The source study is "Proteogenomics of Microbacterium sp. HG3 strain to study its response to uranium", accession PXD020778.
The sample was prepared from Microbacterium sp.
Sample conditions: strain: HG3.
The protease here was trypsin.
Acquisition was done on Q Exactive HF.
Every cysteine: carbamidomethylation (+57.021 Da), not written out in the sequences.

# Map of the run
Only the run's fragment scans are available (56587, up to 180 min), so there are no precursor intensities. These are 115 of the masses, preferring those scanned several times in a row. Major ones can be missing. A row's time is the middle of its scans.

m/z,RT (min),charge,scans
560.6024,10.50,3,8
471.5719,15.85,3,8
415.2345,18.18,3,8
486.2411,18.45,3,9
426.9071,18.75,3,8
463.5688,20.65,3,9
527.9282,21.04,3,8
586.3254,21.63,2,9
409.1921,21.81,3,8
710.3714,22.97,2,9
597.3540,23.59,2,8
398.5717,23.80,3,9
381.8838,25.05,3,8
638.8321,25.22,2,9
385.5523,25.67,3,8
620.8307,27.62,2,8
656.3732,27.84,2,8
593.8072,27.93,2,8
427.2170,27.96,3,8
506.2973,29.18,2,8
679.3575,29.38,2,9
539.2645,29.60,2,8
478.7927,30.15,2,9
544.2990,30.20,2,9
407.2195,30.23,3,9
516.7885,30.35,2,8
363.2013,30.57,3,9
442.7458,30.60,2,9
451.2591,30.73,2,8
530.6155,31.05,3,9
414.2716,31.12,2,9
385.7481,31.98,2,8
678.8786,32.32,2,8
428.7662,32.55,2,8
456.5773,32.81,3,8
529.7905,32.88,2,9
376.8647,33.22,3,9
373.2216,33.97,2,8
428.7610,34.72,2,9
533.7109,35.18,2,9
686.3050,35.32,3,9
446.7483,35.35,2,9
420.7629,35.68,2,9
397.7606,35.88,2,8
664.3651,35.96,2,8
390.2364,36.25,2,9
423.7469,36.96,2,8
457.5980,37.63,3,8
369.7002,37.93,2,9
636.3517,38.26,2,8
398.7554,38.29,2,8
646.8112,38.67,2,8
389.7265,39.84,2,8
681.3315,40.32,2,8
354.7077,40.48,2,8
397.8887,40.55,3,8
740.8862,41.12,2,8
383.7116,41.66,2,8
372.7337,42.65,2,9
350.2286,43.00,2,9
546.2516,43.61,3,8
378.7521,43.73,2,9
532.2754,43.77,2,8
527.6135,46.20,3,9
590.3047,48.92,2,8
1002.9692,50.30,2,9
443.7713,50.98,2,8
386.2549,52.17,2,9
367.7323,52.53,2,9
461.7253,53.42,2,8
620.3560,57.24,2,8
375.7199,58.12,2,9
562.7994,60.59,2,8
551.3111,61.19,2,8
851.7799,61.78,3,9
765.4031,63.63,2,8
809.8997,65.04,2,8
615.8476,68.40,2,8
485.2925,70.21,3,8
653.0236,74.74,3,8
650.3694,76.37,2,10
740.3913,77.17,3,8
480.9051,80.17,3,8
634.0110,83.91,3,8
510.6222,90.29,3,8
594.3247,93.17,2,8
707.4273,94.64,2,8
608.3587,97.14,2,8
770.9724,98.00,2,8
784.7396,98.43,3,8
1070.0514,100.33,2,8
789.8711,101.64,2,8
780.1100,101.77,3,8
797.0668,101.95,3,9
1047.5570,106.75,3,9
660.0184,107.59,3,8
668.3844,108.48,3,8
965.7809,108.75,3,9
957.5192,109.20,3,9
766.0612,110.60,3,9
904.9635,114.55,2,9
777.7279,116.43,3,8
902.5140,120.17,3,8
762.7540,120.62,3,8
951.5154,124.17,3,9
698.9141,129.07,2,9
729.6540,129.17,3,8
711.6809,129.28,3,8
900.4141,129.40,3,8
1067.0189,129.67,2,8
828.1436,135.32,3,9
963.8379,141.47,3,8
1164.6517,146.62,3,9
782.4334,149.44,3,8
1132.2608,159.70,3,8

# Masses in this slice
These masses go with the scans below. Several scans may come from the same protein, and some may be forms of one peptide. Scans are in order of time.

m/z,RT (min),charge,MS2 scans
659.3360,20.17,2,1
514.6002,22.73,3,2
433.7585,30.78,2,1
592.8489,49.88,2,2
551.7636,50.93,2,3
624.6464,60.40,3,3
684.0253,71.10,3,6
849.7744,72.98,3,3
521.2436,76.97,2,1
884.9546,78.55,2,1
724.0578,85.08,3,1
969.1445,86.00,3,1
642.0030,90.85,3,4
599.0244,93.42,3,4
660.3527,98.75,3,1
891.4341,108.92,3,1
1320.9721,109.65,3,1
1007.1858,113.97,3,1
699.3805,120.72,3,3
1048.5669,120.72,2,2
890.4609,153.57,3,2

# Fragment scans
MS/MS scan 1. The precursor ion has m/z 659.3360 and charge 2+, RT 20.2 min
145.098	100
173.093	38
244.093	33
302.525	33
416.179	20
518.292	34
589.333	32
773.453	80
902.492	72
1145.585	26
Candidate: TANEELAAAGTAAK
Conf.: fairly high
From: DUF4407 domain-containing protein (MLI01_23220, A0A4Y4BBG5, Microbacterium maritypicum)
Peak labels: [(145.098, "a2"), (173.093, "b2"), (244.093, "NE internal"), (416.179, "b4"), (518.292, "y6"), (589.333, "y7"), (773.453, "y9"), (902.492, "y10"), (1145.585, "y12")]

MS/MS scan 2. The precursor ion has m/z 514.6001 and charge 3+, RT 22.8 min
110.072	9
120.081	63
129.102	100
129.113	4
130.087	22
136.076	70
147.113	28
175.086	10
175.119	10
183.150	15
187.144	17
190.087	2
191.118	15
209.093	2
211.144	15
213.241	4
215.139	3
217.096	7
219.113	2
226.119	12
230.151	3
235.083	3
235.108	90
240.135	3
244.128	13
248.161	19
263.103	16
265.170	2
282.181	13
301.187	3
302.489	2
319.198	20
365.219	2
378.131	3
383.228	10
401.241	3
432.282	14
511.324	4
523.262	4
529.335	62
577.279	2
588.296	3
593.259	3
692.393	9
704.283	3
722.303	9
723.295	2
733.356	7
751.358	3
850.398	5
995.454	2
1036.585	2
Candidate: DFDKSEKYPLATK
Conf.: high
From: IMP dehydrogenase (guaB, A0ACD4B9H0, Microbacterium maritypicum)
Peak labels: [(120.081, "immonium F"), (129.102, "y1-H2O"), (130.087, "y1-NH3"), (136.076, "immonium Y"), (147.113, "y1"), (183.150, "PL-CO internal"), (211.144, "PL internal"), (230.151, "y2-H2O"), (235.108, "a2"), (244.128, "DK internal"), (248.161, "y2"), (263.103, "b2"), (265.170, "y5++"), (282.181, "PLA internal"), (301.187, "y3-H2O"), (319.198, "y3"), (378.131, "b3"), (383.228, "PLAT internal"), (432.282, "y4"), (511.324, "y5-H2O"), (529.335, "y5"), (593.259, "b5"), (692.393, "y6"), (704.283, "b6-H2O"), (722.303, "b6"), (850.398, "b7"), (995.454, "b8-H2O"), (1036.585, "y9")]

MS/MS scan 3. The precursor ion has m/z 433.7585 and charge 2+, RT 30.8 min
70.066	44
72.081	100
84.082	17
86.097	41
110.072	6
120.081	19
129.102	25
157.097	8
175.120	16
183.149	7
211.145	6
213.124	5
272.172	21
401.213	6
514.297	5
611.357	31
Candidate: VGVPIEPR
Conf.: high
Peak labels: [(70.066, "immonium P"), (72.081, "immonium V"), (86.097, "immonium L/I"), (129.102, "a2"), (157.097, "b2"), (175.120, "y1"), (183.149, "PI-CO internal"), (211.145, "PI internal"), (272.172, "y2"), (401.213, "y3"), (514.297, "y4"), (611.357, "y5")]

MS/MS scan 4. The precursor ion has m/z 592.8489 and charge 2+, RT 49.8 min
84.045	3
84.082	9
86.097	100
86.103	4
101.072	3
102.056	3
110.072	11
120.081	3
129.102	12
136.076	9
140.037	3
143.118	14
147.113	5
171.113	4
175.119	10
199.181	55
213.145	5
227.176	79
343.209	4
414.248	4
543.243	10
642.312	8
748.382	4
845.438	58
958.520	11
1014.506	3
Candidate: LLIPTNTEVGK
Conf.: fairly high
Peak labels: [(84.045, "immonium E-H2O"), (84.082, "immonium K-NH3"), (86.097, "immonium L/I"), (102.056, "immonium E"), (129.102, "y1-H2O"), (147.113, "y1"), (199.181, "a2"), (227.176, "b2"), (543.243, "PTNTE internal"), (642.312, "PTNTEV internal"), (748.382, "y7"), (845.438, "y8"), (958.520, "y9")]

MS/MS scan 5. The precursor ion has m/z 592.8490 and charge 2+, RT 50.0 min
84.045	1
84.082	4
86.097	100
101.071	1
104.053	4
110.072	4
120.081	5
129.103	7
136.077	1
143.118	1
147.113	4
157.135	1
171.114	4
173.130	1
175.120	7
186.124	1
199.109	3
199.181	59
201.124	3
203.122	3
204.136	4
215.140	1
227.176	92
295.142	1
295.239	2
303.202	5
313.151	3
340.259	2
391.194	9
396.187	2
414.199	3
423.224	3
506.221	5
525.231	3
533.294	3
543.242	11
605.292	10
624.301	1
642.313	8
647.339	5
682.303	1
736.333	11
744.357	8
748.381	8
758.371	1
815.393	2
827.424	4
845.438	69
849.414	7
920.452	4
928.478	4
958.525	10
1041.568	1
The same precursor as scan 4 and at about the same time. Recurring here: that scan's b2, y1, y7, y8 and y9.
Candidate: LLIPTNTEVGK
Conf.: high
Peak labels: [(84.045, "immonium E-H2O"), (84.082, "immonium K-NH3"), (86.097, "immonium L/I"), (129.103, "y1-H2O"), (147.113, "y1"), (171.114, "PT-CO internal"), (186.124, "y2-H2O"), (199.109, "PT internal"), (199.181, "a2"), (204.136, "y2"), (227.176, "b2"), (295.142, "PTN-H2O internal"), (303.202, "y3"), (313.151, "PTN internal"), (340.259, "b3"), (414.199, "PTNT internal"), (423.224, "y8++"), (533.294, "y5"), (543.242, "PTNTE internal"), (642.313, "PTNTEV internal"), (647.339, "y6"), (748.381, "y7"), (827.424, "y8-H2O"), (845.438, "y8"), (958.525, "y9")]
Likely co-fragmented peptide: ISGKDDQIALMVDSER, 3+, precursor 592.97. Ions: y1 175.120, b2 201.124, y3 391.194, y4 506.221, y5 605.292, y6 736.333, b7 744.357, y7 849.414, y8 920.452, b9 928.478

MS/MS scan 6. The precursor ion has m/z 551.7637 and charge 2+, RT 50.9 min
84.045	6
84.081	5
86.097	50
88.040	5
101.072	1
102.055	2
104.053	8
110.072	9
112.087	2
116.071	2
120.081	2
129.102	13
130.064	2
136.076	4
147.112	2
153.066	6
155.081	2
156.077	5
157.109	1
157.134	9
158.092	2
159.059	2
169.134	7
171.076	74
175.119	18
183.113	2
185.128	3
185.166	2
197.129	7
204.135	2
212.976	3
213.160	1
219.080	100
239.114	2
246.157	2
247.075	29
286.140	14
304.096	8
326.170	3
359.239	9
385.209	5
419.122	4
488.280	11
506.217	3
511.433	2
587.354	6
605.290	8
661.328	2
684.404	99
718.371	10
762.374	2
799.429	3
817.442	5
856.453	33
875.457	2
Candidate: DMGDPVELAR
Conf.: high
From: Imidazole glycerol phosphate synthase subunit HisF (hisF, A0ACD4BB62, Microbacterium maritypicum)
Peak labels: [(84.045, "immonium E-H2O"), (86.097, "immonium L/I"), (88.040, "a1"), (102.055, "immonium E"), (104.053, "immonium M"), (112.087, "immonium R-NH3"), (157.109, "y1-H2O"), (157.134, "LA-CO internal"), (158.092, "y1-NH3"), (169.134, "PV-CO internal"), (175.119, "y1"), (185.128, "LA internal"), (197.129, "PV internal"), (219.080, "a2"), (246.157, "y2"), (247.075, "b2"), (304.096, "b3"), (326.170, "PVE internal"), (359.239, "y3"), (419.122, "b4"), (488.280, "y4"), (587.354, "y5"), (684.404, "y6"), (799.429, "y7"), (856.453, "y8")]

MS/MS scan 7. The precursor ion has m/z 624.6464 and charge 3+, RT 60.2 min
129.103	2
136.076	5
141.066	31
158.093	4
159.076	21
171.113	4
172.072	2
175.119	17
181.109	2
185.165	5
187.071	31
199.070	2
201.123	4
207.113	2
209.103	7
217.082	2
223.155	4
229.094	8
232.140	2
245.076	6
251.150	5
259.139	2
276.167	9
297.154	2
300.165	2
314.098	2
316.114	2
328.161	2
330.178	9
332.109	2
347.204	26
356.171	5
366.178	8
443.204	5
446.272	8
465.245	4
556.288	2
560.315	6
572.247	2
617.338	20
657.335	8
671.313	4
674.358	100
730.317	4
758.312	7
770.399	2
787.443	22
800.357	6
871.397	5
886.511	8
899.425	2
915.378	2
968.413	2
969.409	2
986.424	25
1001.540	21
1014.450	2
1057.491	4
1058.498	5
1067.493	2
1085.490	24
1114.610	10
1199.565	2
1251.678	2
Candidate: ADESFAHIDVIGGNVATR
Conf.: high
From: a variant or close relative of IMP dehydrogenase (guaB, A0ACD4B9H0, Microbacterium maritypicum)
Peak labels: [(158.093, "y1-NH3"), (159.076, "a2"), (171.113, "IG internal"), (172.072, "GN internal"), (175.119, "y1"), (181.109, "AH-CO internal"), (187.071, "b2"), (199.070, "ES-H2O internal"), (209.103, "AH internal"), (217.082, "ES internal"), (223.155, "HI-CO internal"), (229.094, "GGN internal"), (245.076, "DE internal"), (251.150, "HI internal"), (259.139, "y2-NH3"), (276.167, "y2"), (300.165, "y6-H2O++"), (314.098, "DES-H2O internal"), (316.114, "b3"), (328.161, "GGNV internal"), (330.178, "y3-NH3"), (332.109, "DES internal"), (347.204, "y3"), (356.171, "FAH internal"), (366.178, "HID internal"), (443.204, "SFAH internal"), (446.272, "y4"), (465.245, "HIDV internal"), (560.315, "y5"), (617.338, "y6"), (657.335, "y7-NH3"), (674.358, "y7"), (730.317, "a7"), (758.312, "b7"), (770.399, "y15-NH3++"), (787.443, "y8"), (871.397, "b8"), (886.511, "y9"), (968.413, "b9-H2O"), (969.409, "b9-H2O M+1"), (986.424, "b9"), (1001.540, "y10"), (1057.491, "a10"), (1058.498, "a10 M+1"), (1085.490, "b10"), (1251.678, "y12")]

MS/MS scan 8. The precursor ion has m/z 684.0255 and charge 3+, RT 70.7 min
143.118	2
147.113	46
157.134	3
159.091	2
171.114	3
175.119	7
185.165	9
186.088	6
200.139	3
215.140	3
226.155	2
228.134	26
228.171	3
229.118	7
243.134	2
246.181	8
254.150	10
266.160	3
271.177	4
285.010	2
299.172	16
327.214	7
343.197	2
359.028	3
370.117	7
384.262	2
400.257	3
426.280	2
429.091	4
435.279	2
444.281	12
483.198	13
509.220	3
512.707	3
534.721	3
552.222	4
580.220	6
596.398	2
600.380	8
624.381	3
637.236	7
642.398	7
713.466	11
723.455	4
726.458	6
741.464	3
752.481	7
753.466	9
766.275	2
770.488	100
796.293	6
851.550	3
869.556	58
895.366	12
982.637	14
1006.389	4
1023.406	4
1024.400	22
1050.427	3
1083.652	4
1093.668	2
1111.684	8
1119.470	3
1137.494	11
Candidate: none found

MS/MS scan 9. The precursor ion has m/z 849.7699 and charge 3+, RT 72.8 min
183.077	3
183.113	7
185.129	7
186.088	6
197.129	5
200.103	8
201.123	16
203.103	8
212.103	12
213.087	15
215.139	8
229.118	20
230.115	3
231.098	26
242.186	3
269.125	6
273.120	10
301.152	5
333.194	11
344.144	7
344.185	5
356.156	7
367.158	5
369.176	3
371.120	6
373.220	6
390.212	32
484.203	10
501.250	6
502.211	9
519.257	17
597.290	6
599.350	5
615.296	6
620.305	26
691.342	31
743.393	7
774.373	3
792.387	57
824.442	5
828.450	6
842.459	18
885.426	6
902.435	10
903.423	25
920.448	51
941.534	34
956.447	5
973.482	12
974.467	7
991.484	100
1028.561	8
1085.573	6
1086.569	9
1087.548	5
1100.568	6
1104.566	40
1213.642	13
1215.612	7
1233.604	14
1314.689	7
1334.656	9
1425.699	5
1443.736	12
Candidate: IDDGTLKVVSGQTEIAQTATEGWK
Conf.: high
Peak labels: [(185.129, "IA internal"), (186.088, "GQ internal"), (197.129, "TL-H2O internal"), (200.103, "AQ internal"), (201.123, "a2"), (203.103, "TE-CO internal"), (212.103, "QT-H2O internal"), (213.087, "TE-H2O internal"), (215.139, "TL internal"), (229.118, "b2"), (230.115, "QT internal"), (231.098, "TE internal"), (242.186, "LK internal"), (273.120, "SGQ internal"), (301.152, "AQT internal"), (333.194, "y2"), (344.144, "b3"), (390.212, "y3"), (484.203, "b5-H2O"), (501.250, "y4-H2O"), (502.211, "b5"), (519.257, "y4"), (597.290, "b6-H2O"), (615.296, "b6"), (620.305, "y5"), (691.342, "y6"), (743.393, "b7"), (774.373, "y7-H2O"), (792.387, "y7"), (824.442, "b8-H2O"), (842.459, "b8"), (902.435, "y8-H2O"), (903.423, "y8-NH3"), (920.448, "y8"), (941.534, "b9"), (973.482, "y9-H2O"), (974.467, "y9-NH3"), (991.484, "y9"), (1028.561, "b10"), (1085.573, "b11"), (1086.569, "y10-H2O"), (1087.548, "y10-NH3"), (1104.566, "y10"), (1213.642, "b12"), (1215.612, "y11-H2O"), (1233.604, "y11"), (1314.689, "b13"), (1334.656, "y12"), (1425.699, "b14-H2O"), (1443.736, "b14")]

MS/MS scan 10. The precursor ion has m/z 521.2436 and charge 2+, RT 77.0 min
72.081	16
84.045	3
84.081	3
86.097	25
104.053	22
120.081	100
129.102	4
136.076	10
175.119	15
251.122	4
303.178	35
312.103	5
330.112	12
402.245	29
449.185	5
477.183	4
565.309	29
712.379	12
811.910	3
Candidate: [-17.0265]-QSMFYVGAR
Conf.: high
From: IMP dehydrogenase (guaB, A0ACD4B9H0, Microbacterium maritypicum)
Peak labels: [(72.081, "immonium V"), (84.045, "a1"), (104.053, "immonium M"), (120.081, "immonium F"), (136.076, "immonium Y"), (175.119, "y1"), (303.178, "y3"), (312.103, "b3-H2O"), (330.112, "b3"), (402.245, "y4"), (449.185, "a4"), (477.183, "b4"), (565.309, "y5"), (712.379, "y6")]

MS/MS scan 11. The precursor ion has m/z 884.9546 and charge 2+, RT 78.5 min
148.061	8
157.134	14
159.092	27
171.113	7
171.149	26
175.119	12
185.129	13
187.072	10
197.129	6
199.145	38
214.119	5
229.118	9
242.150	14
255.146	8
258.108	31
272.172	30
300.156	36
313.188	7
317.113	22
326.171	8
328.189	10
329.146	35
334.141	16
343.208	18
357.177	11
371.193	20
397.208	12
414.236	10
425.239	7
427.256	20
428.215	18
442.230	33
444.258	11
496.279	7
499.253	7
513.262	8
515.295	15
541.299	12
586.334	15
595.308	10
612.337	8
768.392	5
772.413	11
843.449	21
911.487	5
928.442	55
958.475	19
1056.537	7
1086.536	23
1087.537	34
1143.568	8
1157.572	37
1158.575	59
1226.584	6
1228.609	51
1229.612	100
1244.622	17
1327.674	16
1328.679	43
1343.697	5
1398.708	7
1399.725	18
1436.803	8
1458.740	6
Candidate: ALDAAVAAQDAWAATAPR
Conf.: high
Peak labels: [(157.134, "a2"), (159.092, "immonium W"), (175.119, "y1"), (185.129, "b2"), (242.150, "AAV internal"), (255.146, "y2-NH3"), (258.108, "DAA internal"), (272.172, "y2"), (300.156, "b3"), (313.188, "AAVA internal"), (343.208, "y3"), (357.177, "DAAV internal"), (371.193, "b4"), (414.236, "a5"), (442.230, "b5"), (444.258, "y4"), (515.295, "y5"), (541.299, "b6"), (586.334, "y6"), (612.337, "b7"), (772.413, "y7"), (843.449, "y8"), (958.475, "y9"), (1086.536, "y10"), (1157.572, "y11"), (1228.609, "y12"), (1327.674, "y13"), (1398.708, "y14")]
Likely co-fragmented peptide: VVLDVTSKPPGTIEWE, 2+, precursor 885.47. Ions: y1 148.061, b2 199.145, y2 334.141, b4 427.256, y8 928.442, y9 1056.537, y10 1143.568, y11 1244.622, b14 1436.803

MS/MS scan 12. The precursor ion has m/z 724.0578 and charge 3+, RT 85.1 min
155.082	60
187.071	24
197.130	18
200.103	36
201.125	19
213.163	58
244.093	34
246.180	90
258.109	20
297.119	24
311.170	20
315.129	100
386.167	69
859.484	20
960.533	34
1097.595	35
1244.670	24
Candidate: AGADAVLAASVFHTGALTVGDVK
Conf.: fairly high
From: Imidazole glycerol phosphate synthase subunit HisF (hisF, A0ACD4BB62, Microbacterium maritypicum)
Peak labels: [(187.071, "AD internal"), (200.103, "b3"), (201.125, "TV internal"), (244.093, "GAD internal"), (246.180, "y2"), (258.109, "ADA internal"), (297.119, "b4-H2O"), (315.129, "b4"), (386.167, "b5"), (859.484, "y9"), (960.533, "y10"), (1097.595, "y11"), (1244.670, "y12")]

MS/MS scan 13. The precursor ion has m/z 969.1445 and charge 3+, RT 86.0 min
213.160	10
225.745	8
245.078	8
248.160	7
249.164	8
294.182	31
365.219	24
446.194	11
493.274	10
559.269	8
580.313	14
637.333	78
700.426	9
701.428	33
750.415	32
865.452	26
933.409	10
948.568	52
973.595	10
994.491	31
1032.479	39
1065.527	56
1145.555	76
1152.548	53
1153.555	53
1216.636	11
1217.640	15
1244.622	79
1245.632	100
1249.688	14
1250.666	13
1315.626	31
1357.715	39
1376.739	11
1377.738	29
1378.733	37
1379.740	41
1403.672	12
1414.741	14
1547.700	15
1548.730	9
Candidate: GAEAFADRDVLVIGSSYSAEDIGSQAFK at M+2
Conf.: high
Peak labels: [(213.160, "VL internal"), (245.078, "ED internal"), (294.182, "y2"), (365.219, "y3"), (493.274, "y4"), (580.313, "y5"), (637.333, "y6"), (750.415, "y7"), (865.452, "y8"), (933.409, "b9"), (994.491, "y9"), (1032.479, "b10"), (1065.527, "y10"), (1145.555, "b11"), (1152.548, "y11"), (1153.555, "b23-H2O++"), (1216.636, "a12"), (1217.640, "a12 M+1"), (1244.622, "b12"), (1245.632, "b12 M+1"), (1315.626, "y12"), (1357.715, "b13"), (1414.741, "b14")]

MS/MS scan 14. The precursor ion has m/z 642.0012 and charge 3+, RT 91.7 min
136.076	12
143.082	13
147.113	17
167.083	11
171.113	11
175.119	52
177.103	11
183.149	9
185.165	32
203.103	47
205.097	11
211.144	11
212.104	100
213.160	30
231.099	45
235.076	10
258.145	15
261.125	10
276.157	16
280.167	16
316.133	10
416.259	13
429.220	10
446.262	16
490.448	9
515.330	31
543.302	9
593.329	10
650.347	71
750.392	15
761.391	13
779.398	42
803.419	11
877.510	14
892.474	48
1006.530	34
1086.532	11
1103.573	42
Candidate: VLM[+15.9949]SVGFAPNIEGFGLEK
Conf.: high
Peak labels: [(147.113, "y1"), (171.113, "GL internal"), (177.103, "GF-CO internal"), (185.165, "a2"), (205.097, "GF internal"), (212.104, "PN internal"), (213.160, "b2"), (235.076, "M[+15.9949]S internal"), (258.145, "y2-H2O"), (261.125, "LM[+15.9949] internal"), (276.157, "y2"), (429.220, "b4-H2O"), (446.262, "y4"), (593.329, "y5"), (650.347, "y6"), (750.392, "b7"), (761.391, "y7-H2O"), (779.398, "y7"), (803.419, "b8-H2O"), (892.474, "y8"), (1006.530, "y9"), (1086.532, "y10-NH3"), (1103.573, "y10")]

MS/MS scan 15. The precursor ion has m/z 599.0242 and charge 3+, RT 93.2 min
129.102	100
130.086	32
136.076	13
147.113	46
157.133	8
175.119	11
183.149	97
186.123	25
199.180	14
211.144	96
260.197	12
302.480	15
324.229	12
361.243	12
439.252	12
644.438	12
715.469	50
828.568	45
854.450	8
Candidate: LPLIDDDGKLAGLITIK
Conf.: low
Other contenders: LPLVDDEGKLAGLITIK - low
Peak labels (top candidate): [(129.102, "y1-H2O"), (130.086, "y1-NH3"), (147.113, "y1"), (183.149, "a2"), (186.123, "GK internal"), (211.144, "b2"), (260.197, "y2"), (324.229, "b3"), (361.243, "y3"), (439.252, "PLID internal"), (644.438, "y6"), (715.469, "y7"), (828.568, "y8")]

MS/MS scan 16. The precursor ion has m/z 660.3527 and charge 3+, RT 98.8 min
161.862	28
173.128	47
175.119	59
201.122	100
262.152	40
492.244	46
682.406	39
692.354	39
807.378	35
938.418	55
Candidate: ISVATPLLSSAMDTVTESR at M+1
Conf.: fairly high
From: IMP dehydrogenase (guaB, A0ACD4B9H0, Microbacterium maritypicum)
Peak labels: [(173.128, "a2"), (175.119, "y1"), (201.122, "b2"), (262.152, "y2"), (492.244, "y4"), (682.406, "b7"), (692.354, "y6"), (807.378, "y7"), (938.418, "y8")]

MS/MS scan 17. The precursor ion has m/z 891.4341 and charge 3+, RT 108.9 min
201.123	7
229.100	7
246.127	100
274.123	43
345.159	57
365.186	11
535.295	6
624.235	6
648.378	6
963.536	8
Candidate: CLAVDAEGNHIDGDQIMAILAVSMK at M+1
Conf.: medium
Other contenders: CLAVDAEGN[+0.9840]HIDGDQIMAILAVSMK - very low
From: Phosphoglucosamine mutase (glmM, A0ACD4B8E3, Microbacterium maritypicum)
Peak labels (top candidate): [(246.127, "a2"), (274.123, "b2"), (345.159, "b3"), (365.186, "y3"), (535.295, "y5"), (648.378, "y6"), (963.536, "y9")]

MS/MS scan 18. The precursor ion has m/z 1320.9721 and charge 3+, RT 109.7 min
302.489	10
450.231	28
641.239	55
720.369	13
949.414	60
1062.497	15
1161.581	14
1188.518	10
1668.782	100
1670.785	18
Candidate: MEQHDPFGFVGLTYDDVLLLPGHTDVIPSEADTSSR at M+2
Conf.: low
From: IMP dehydrogenase (guaB, A0ACD4B9H0, Microbacterium maritypicum), if the peptide is right
Peak labels: [(450.231, "y4"), (641.239, "b5"), (949.414, "y9"), (1062.497, "y10"), (1161.581, "y11"), (1188.518, "b10"), (1668.782, "y16")]

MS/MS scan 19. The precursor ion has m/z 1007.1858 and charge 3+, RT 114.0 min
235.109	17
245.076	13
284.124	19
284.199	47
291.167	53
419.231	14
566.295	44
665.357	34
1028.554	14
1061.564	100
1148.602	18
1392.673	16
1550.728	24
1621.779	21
Candidate: ALVAGADAVM[+15.9949]LGSLLAGTDESPGEIVFQSGK
Conf.: fairly high
From: IMP dehydrogenase (guaB, A0ACD4B9H0, Microbacterium maritypicum)
Peak labels: [(245.076, "DE internal"), (284.124, "PGE internal"), (284.199, "b3"), (291.167, "y3"), (419.231, "y4"), (566.295, "y5"), (665.357, "y6"), (1028.554, "b11"), (1061.564, "y10"), (1148.602, "y11"), (1392.673, "y13"), (1550.728, "y15"), (1621.779, "y16")]

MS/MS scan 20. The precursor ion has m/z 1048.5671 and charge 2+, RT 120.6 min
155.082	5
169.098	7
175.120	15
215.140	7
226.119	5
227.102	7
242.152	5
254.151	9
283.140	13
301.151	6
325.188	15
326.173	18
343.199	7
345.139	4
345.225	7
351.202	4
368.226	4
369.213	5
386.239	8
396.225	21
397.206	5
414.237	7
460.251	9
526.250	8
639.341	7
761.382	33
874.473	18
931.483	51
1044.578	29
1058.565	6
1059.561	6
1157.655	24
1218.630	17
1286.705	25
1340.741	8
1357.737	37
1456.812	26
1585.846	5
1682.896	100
Candidate: AGLTAPEVAELLGISVDDVAR
Conf.: high
Peak labels: [(169.098, "AP internal"), (175.120, "y1"), (215.140, "LT internal"), (227.102, "PE internal"), (242.152, "b3"), (325.188, "b4-H2O"), (326.173, "PEV internal"), (343.199, "b4"), (345.225, "y3"), (386.239, "a5"), (396.225, "b5-H2O"), (414.237, "b5"), (460.251, "y4"), (526.250, "PEVAE internal"), (639.341, "PEVAEL internal"), (761.382, "y7"), (874.473, "y8"), (931.483, "y9"), (1044.578, "y10"), (1157.655, "y11"), (1286.705, "y12"), (1357.737, "y13"), (1456.812, "y14"), (1585.846, "y15"), (1682.896, "y16")]

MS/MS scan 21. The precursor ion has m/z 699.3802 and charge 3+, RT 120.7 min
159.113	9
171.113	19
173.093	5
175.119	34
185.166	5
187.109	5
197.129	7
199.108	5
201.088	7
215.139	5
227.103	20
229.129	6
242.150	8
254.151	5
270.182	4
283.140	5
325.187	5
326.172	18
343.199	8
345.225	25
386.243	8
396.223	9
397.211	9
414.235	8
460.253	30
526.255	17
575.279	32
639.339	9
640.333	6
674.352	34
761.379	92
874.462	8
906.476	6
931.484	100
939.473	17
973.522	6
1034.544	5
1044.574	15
The same neutral mass as scan 20, at another charge and at about the same time. Shared peaks include that scan's b5, y1, y3, y4, y7, y8, y9 and y10.
Candidate: AGLTAPEVAELLGISVDDVAR
Conf.: high
Peak labels: [(159.113, "SV-CO internal"), (171.113, "GL internal"), (173.093, "TA internal"), (175.119, "y1"), (187.109, "SV internal"), (197.129, "LT-H2O internal"), (199.108, "PE-CO internal"), (201.088, "AE internal"), (215.139, "LT internal"), (227.103, "PE internal"), (229.129, "y2-NH3"), (242.150, "b3"), (325.187, "b4-H2O"), (326.172, "PEV internal"), (343.199, "b4"), (345.225, "y3"), (386.243, "a5"), (396.223, "b5-H2O"), (397.211, "APEV internal"), (414.235, "b5"), (460.253, "y4"), (526.255, "PEVAE internal"), (575.279, "y5"), (639.339, "PEVAEL internal"), (640.333, "b7"), (674.352, "y6"), (761.379, "y7"), (874.462, "y8"), (931.484, "y9"), (939.473, "b10"), (1034.544, "b11-H2O"), (1044.574, "y10")]

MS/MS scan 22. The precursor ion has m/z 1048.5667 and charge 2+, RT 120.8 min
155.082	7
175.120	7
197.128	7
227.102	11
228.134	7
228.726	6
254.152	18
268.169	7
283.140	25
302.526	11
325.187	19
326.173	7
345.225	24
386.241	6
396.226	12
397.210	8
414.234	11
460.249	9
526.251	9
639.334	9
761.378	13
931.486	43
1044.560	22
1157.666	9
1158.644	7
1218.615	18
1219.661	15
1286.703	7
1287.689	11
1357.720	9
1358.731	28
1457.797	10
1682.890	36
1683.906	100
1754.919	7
Same neutral mass as scan 21, at another charge and at about the same time. The peaks in common include scan 21's b5, y1, y3, y4, y7, y9 and y10.
Candidate: AGLTAPEVAELLGISVDDVAR
Conf.: high
Peak labels: [(175.120, "y1"), (325.187, "b4-H2O"), (326.173, "PEV internal"), (345.225, "y3"), (386.241, "a5"), (396.226, "b5-H2O"), (397.210, "APEV internal"), (414.234, "b5"), (460.249, "y4"), (526.251, "PEVAE internal"), (639.334, "PEVAEL internal"), (761.378, "y7"), (931.486, "y9"), (1044.560, "y10"), (1157.666, "y11"), (1286.703, "y12"), (1357.720, "y13"), (1682.890, "y16")]

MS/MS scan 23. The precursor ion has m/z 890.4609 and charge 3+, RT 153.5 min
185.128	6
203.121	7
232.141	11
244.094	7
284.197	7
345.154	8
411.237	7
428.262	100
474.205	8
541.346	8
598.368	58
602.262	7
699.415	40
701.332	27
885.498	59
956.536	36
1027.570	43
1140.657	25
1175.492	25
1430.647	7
Candidate: MVNEQVTEEDIAAVIAAWTGIPVGR
Conf.: high
Peak labels: [(185.128, "IA internal"), (203.121, "a2"), (232.141, "y2"), (244.094, "NE internal"), (284.197, "AVI internal"), (345.154, "WTG internal"), (411.237, "y4-NH3"), (428.262, "y4"), (474.205, "b4"), (541.346, "y5"), (598.368, "y6"), (602.262, "b5"), (699.415, "y7"), (701.332, "b6"), (885.498, "y8"), (956.536, "y9"), (1027.570, "y10"), (1140.657, "y11"), (1175.492, "b10"), (1430.647, "b13")]

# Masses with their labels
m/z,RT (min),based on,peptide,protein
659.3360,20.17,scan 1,TANEELAAAGTAAK,DUF4407 domain-containing protein (A0A4Y4BBG5)
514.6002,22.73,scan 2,DFDKSEKYPLATK,guaB
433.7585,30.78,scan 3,VGVPIEPR,-
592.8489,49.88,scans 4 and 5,LLIPTNTEVGK,-
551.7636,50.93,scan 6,DMGDPVELAR,hisF
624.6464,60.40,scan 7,ADESFAHIDVIGGNVATR,a variant or close relative of guaB
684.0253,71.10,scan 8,unknown,-
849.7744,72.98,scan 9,IDDGTLKVVSGQTEIAQTATEGWK,-
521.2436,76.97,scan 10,[-17.0265]-QSMFYVGAR,guaB
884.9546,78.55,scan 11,ALDAAVAAQDAWAATAPR,-
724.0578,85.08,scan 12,AGADAVLAASVFHTGALTVGDVK,hisF
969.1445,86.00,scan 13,GAEAFADRDVLVIGSSYSAEDIGSQAFK at M+2,-
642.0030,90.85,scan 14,VLM[+15.9949]SVGFAPNIEGFGLEK,-
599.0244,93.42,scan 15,LPLIDDDGKLAGLITIK (only a guess),-
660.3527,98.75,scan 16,ISVATPLLSSAMDTVTESR at M+1,guaB
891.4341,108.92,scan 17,CLAVDAEGNHIDGDQIMAILAVSMK at M+1 (uncertain),glmM
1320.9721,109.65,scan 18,MEQHDPFGFVGLTYDDVLLLPGHTDVIPSEADTSSR at M+2 (uncertain),"guaB, if the peptide is right"
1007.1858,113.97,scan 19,ALVAGADAVM[+15.9949]LGSLLAGTDESPGEIVFQSGK,guaB
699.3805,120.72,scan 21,AGLTAPEVAELLGISVDDVAR,-
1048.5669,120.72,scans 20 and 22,AGLTAPEVAELLGISVDDVAR,-
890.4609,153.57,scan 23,MVNEQVTEEDIAAVIAAWTGIPVGR,-

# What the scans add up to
- Scans 2, 7, 10, 16 and 19: 5 peptides of IMP dehydrogenase (guaB, A0ACD4B9H0, Microbacterium maritypicum) or of its close relatives. Scan 18 may belong here too.
- Scans 6 and 12: 2 peptides of Imidazole glycerol phosphate synthase subunit HisF (hisF, A0ACD4BB62, Microbacterium maritypicum). These scans cover residues 29-38 and 220-242 of its 253 residues.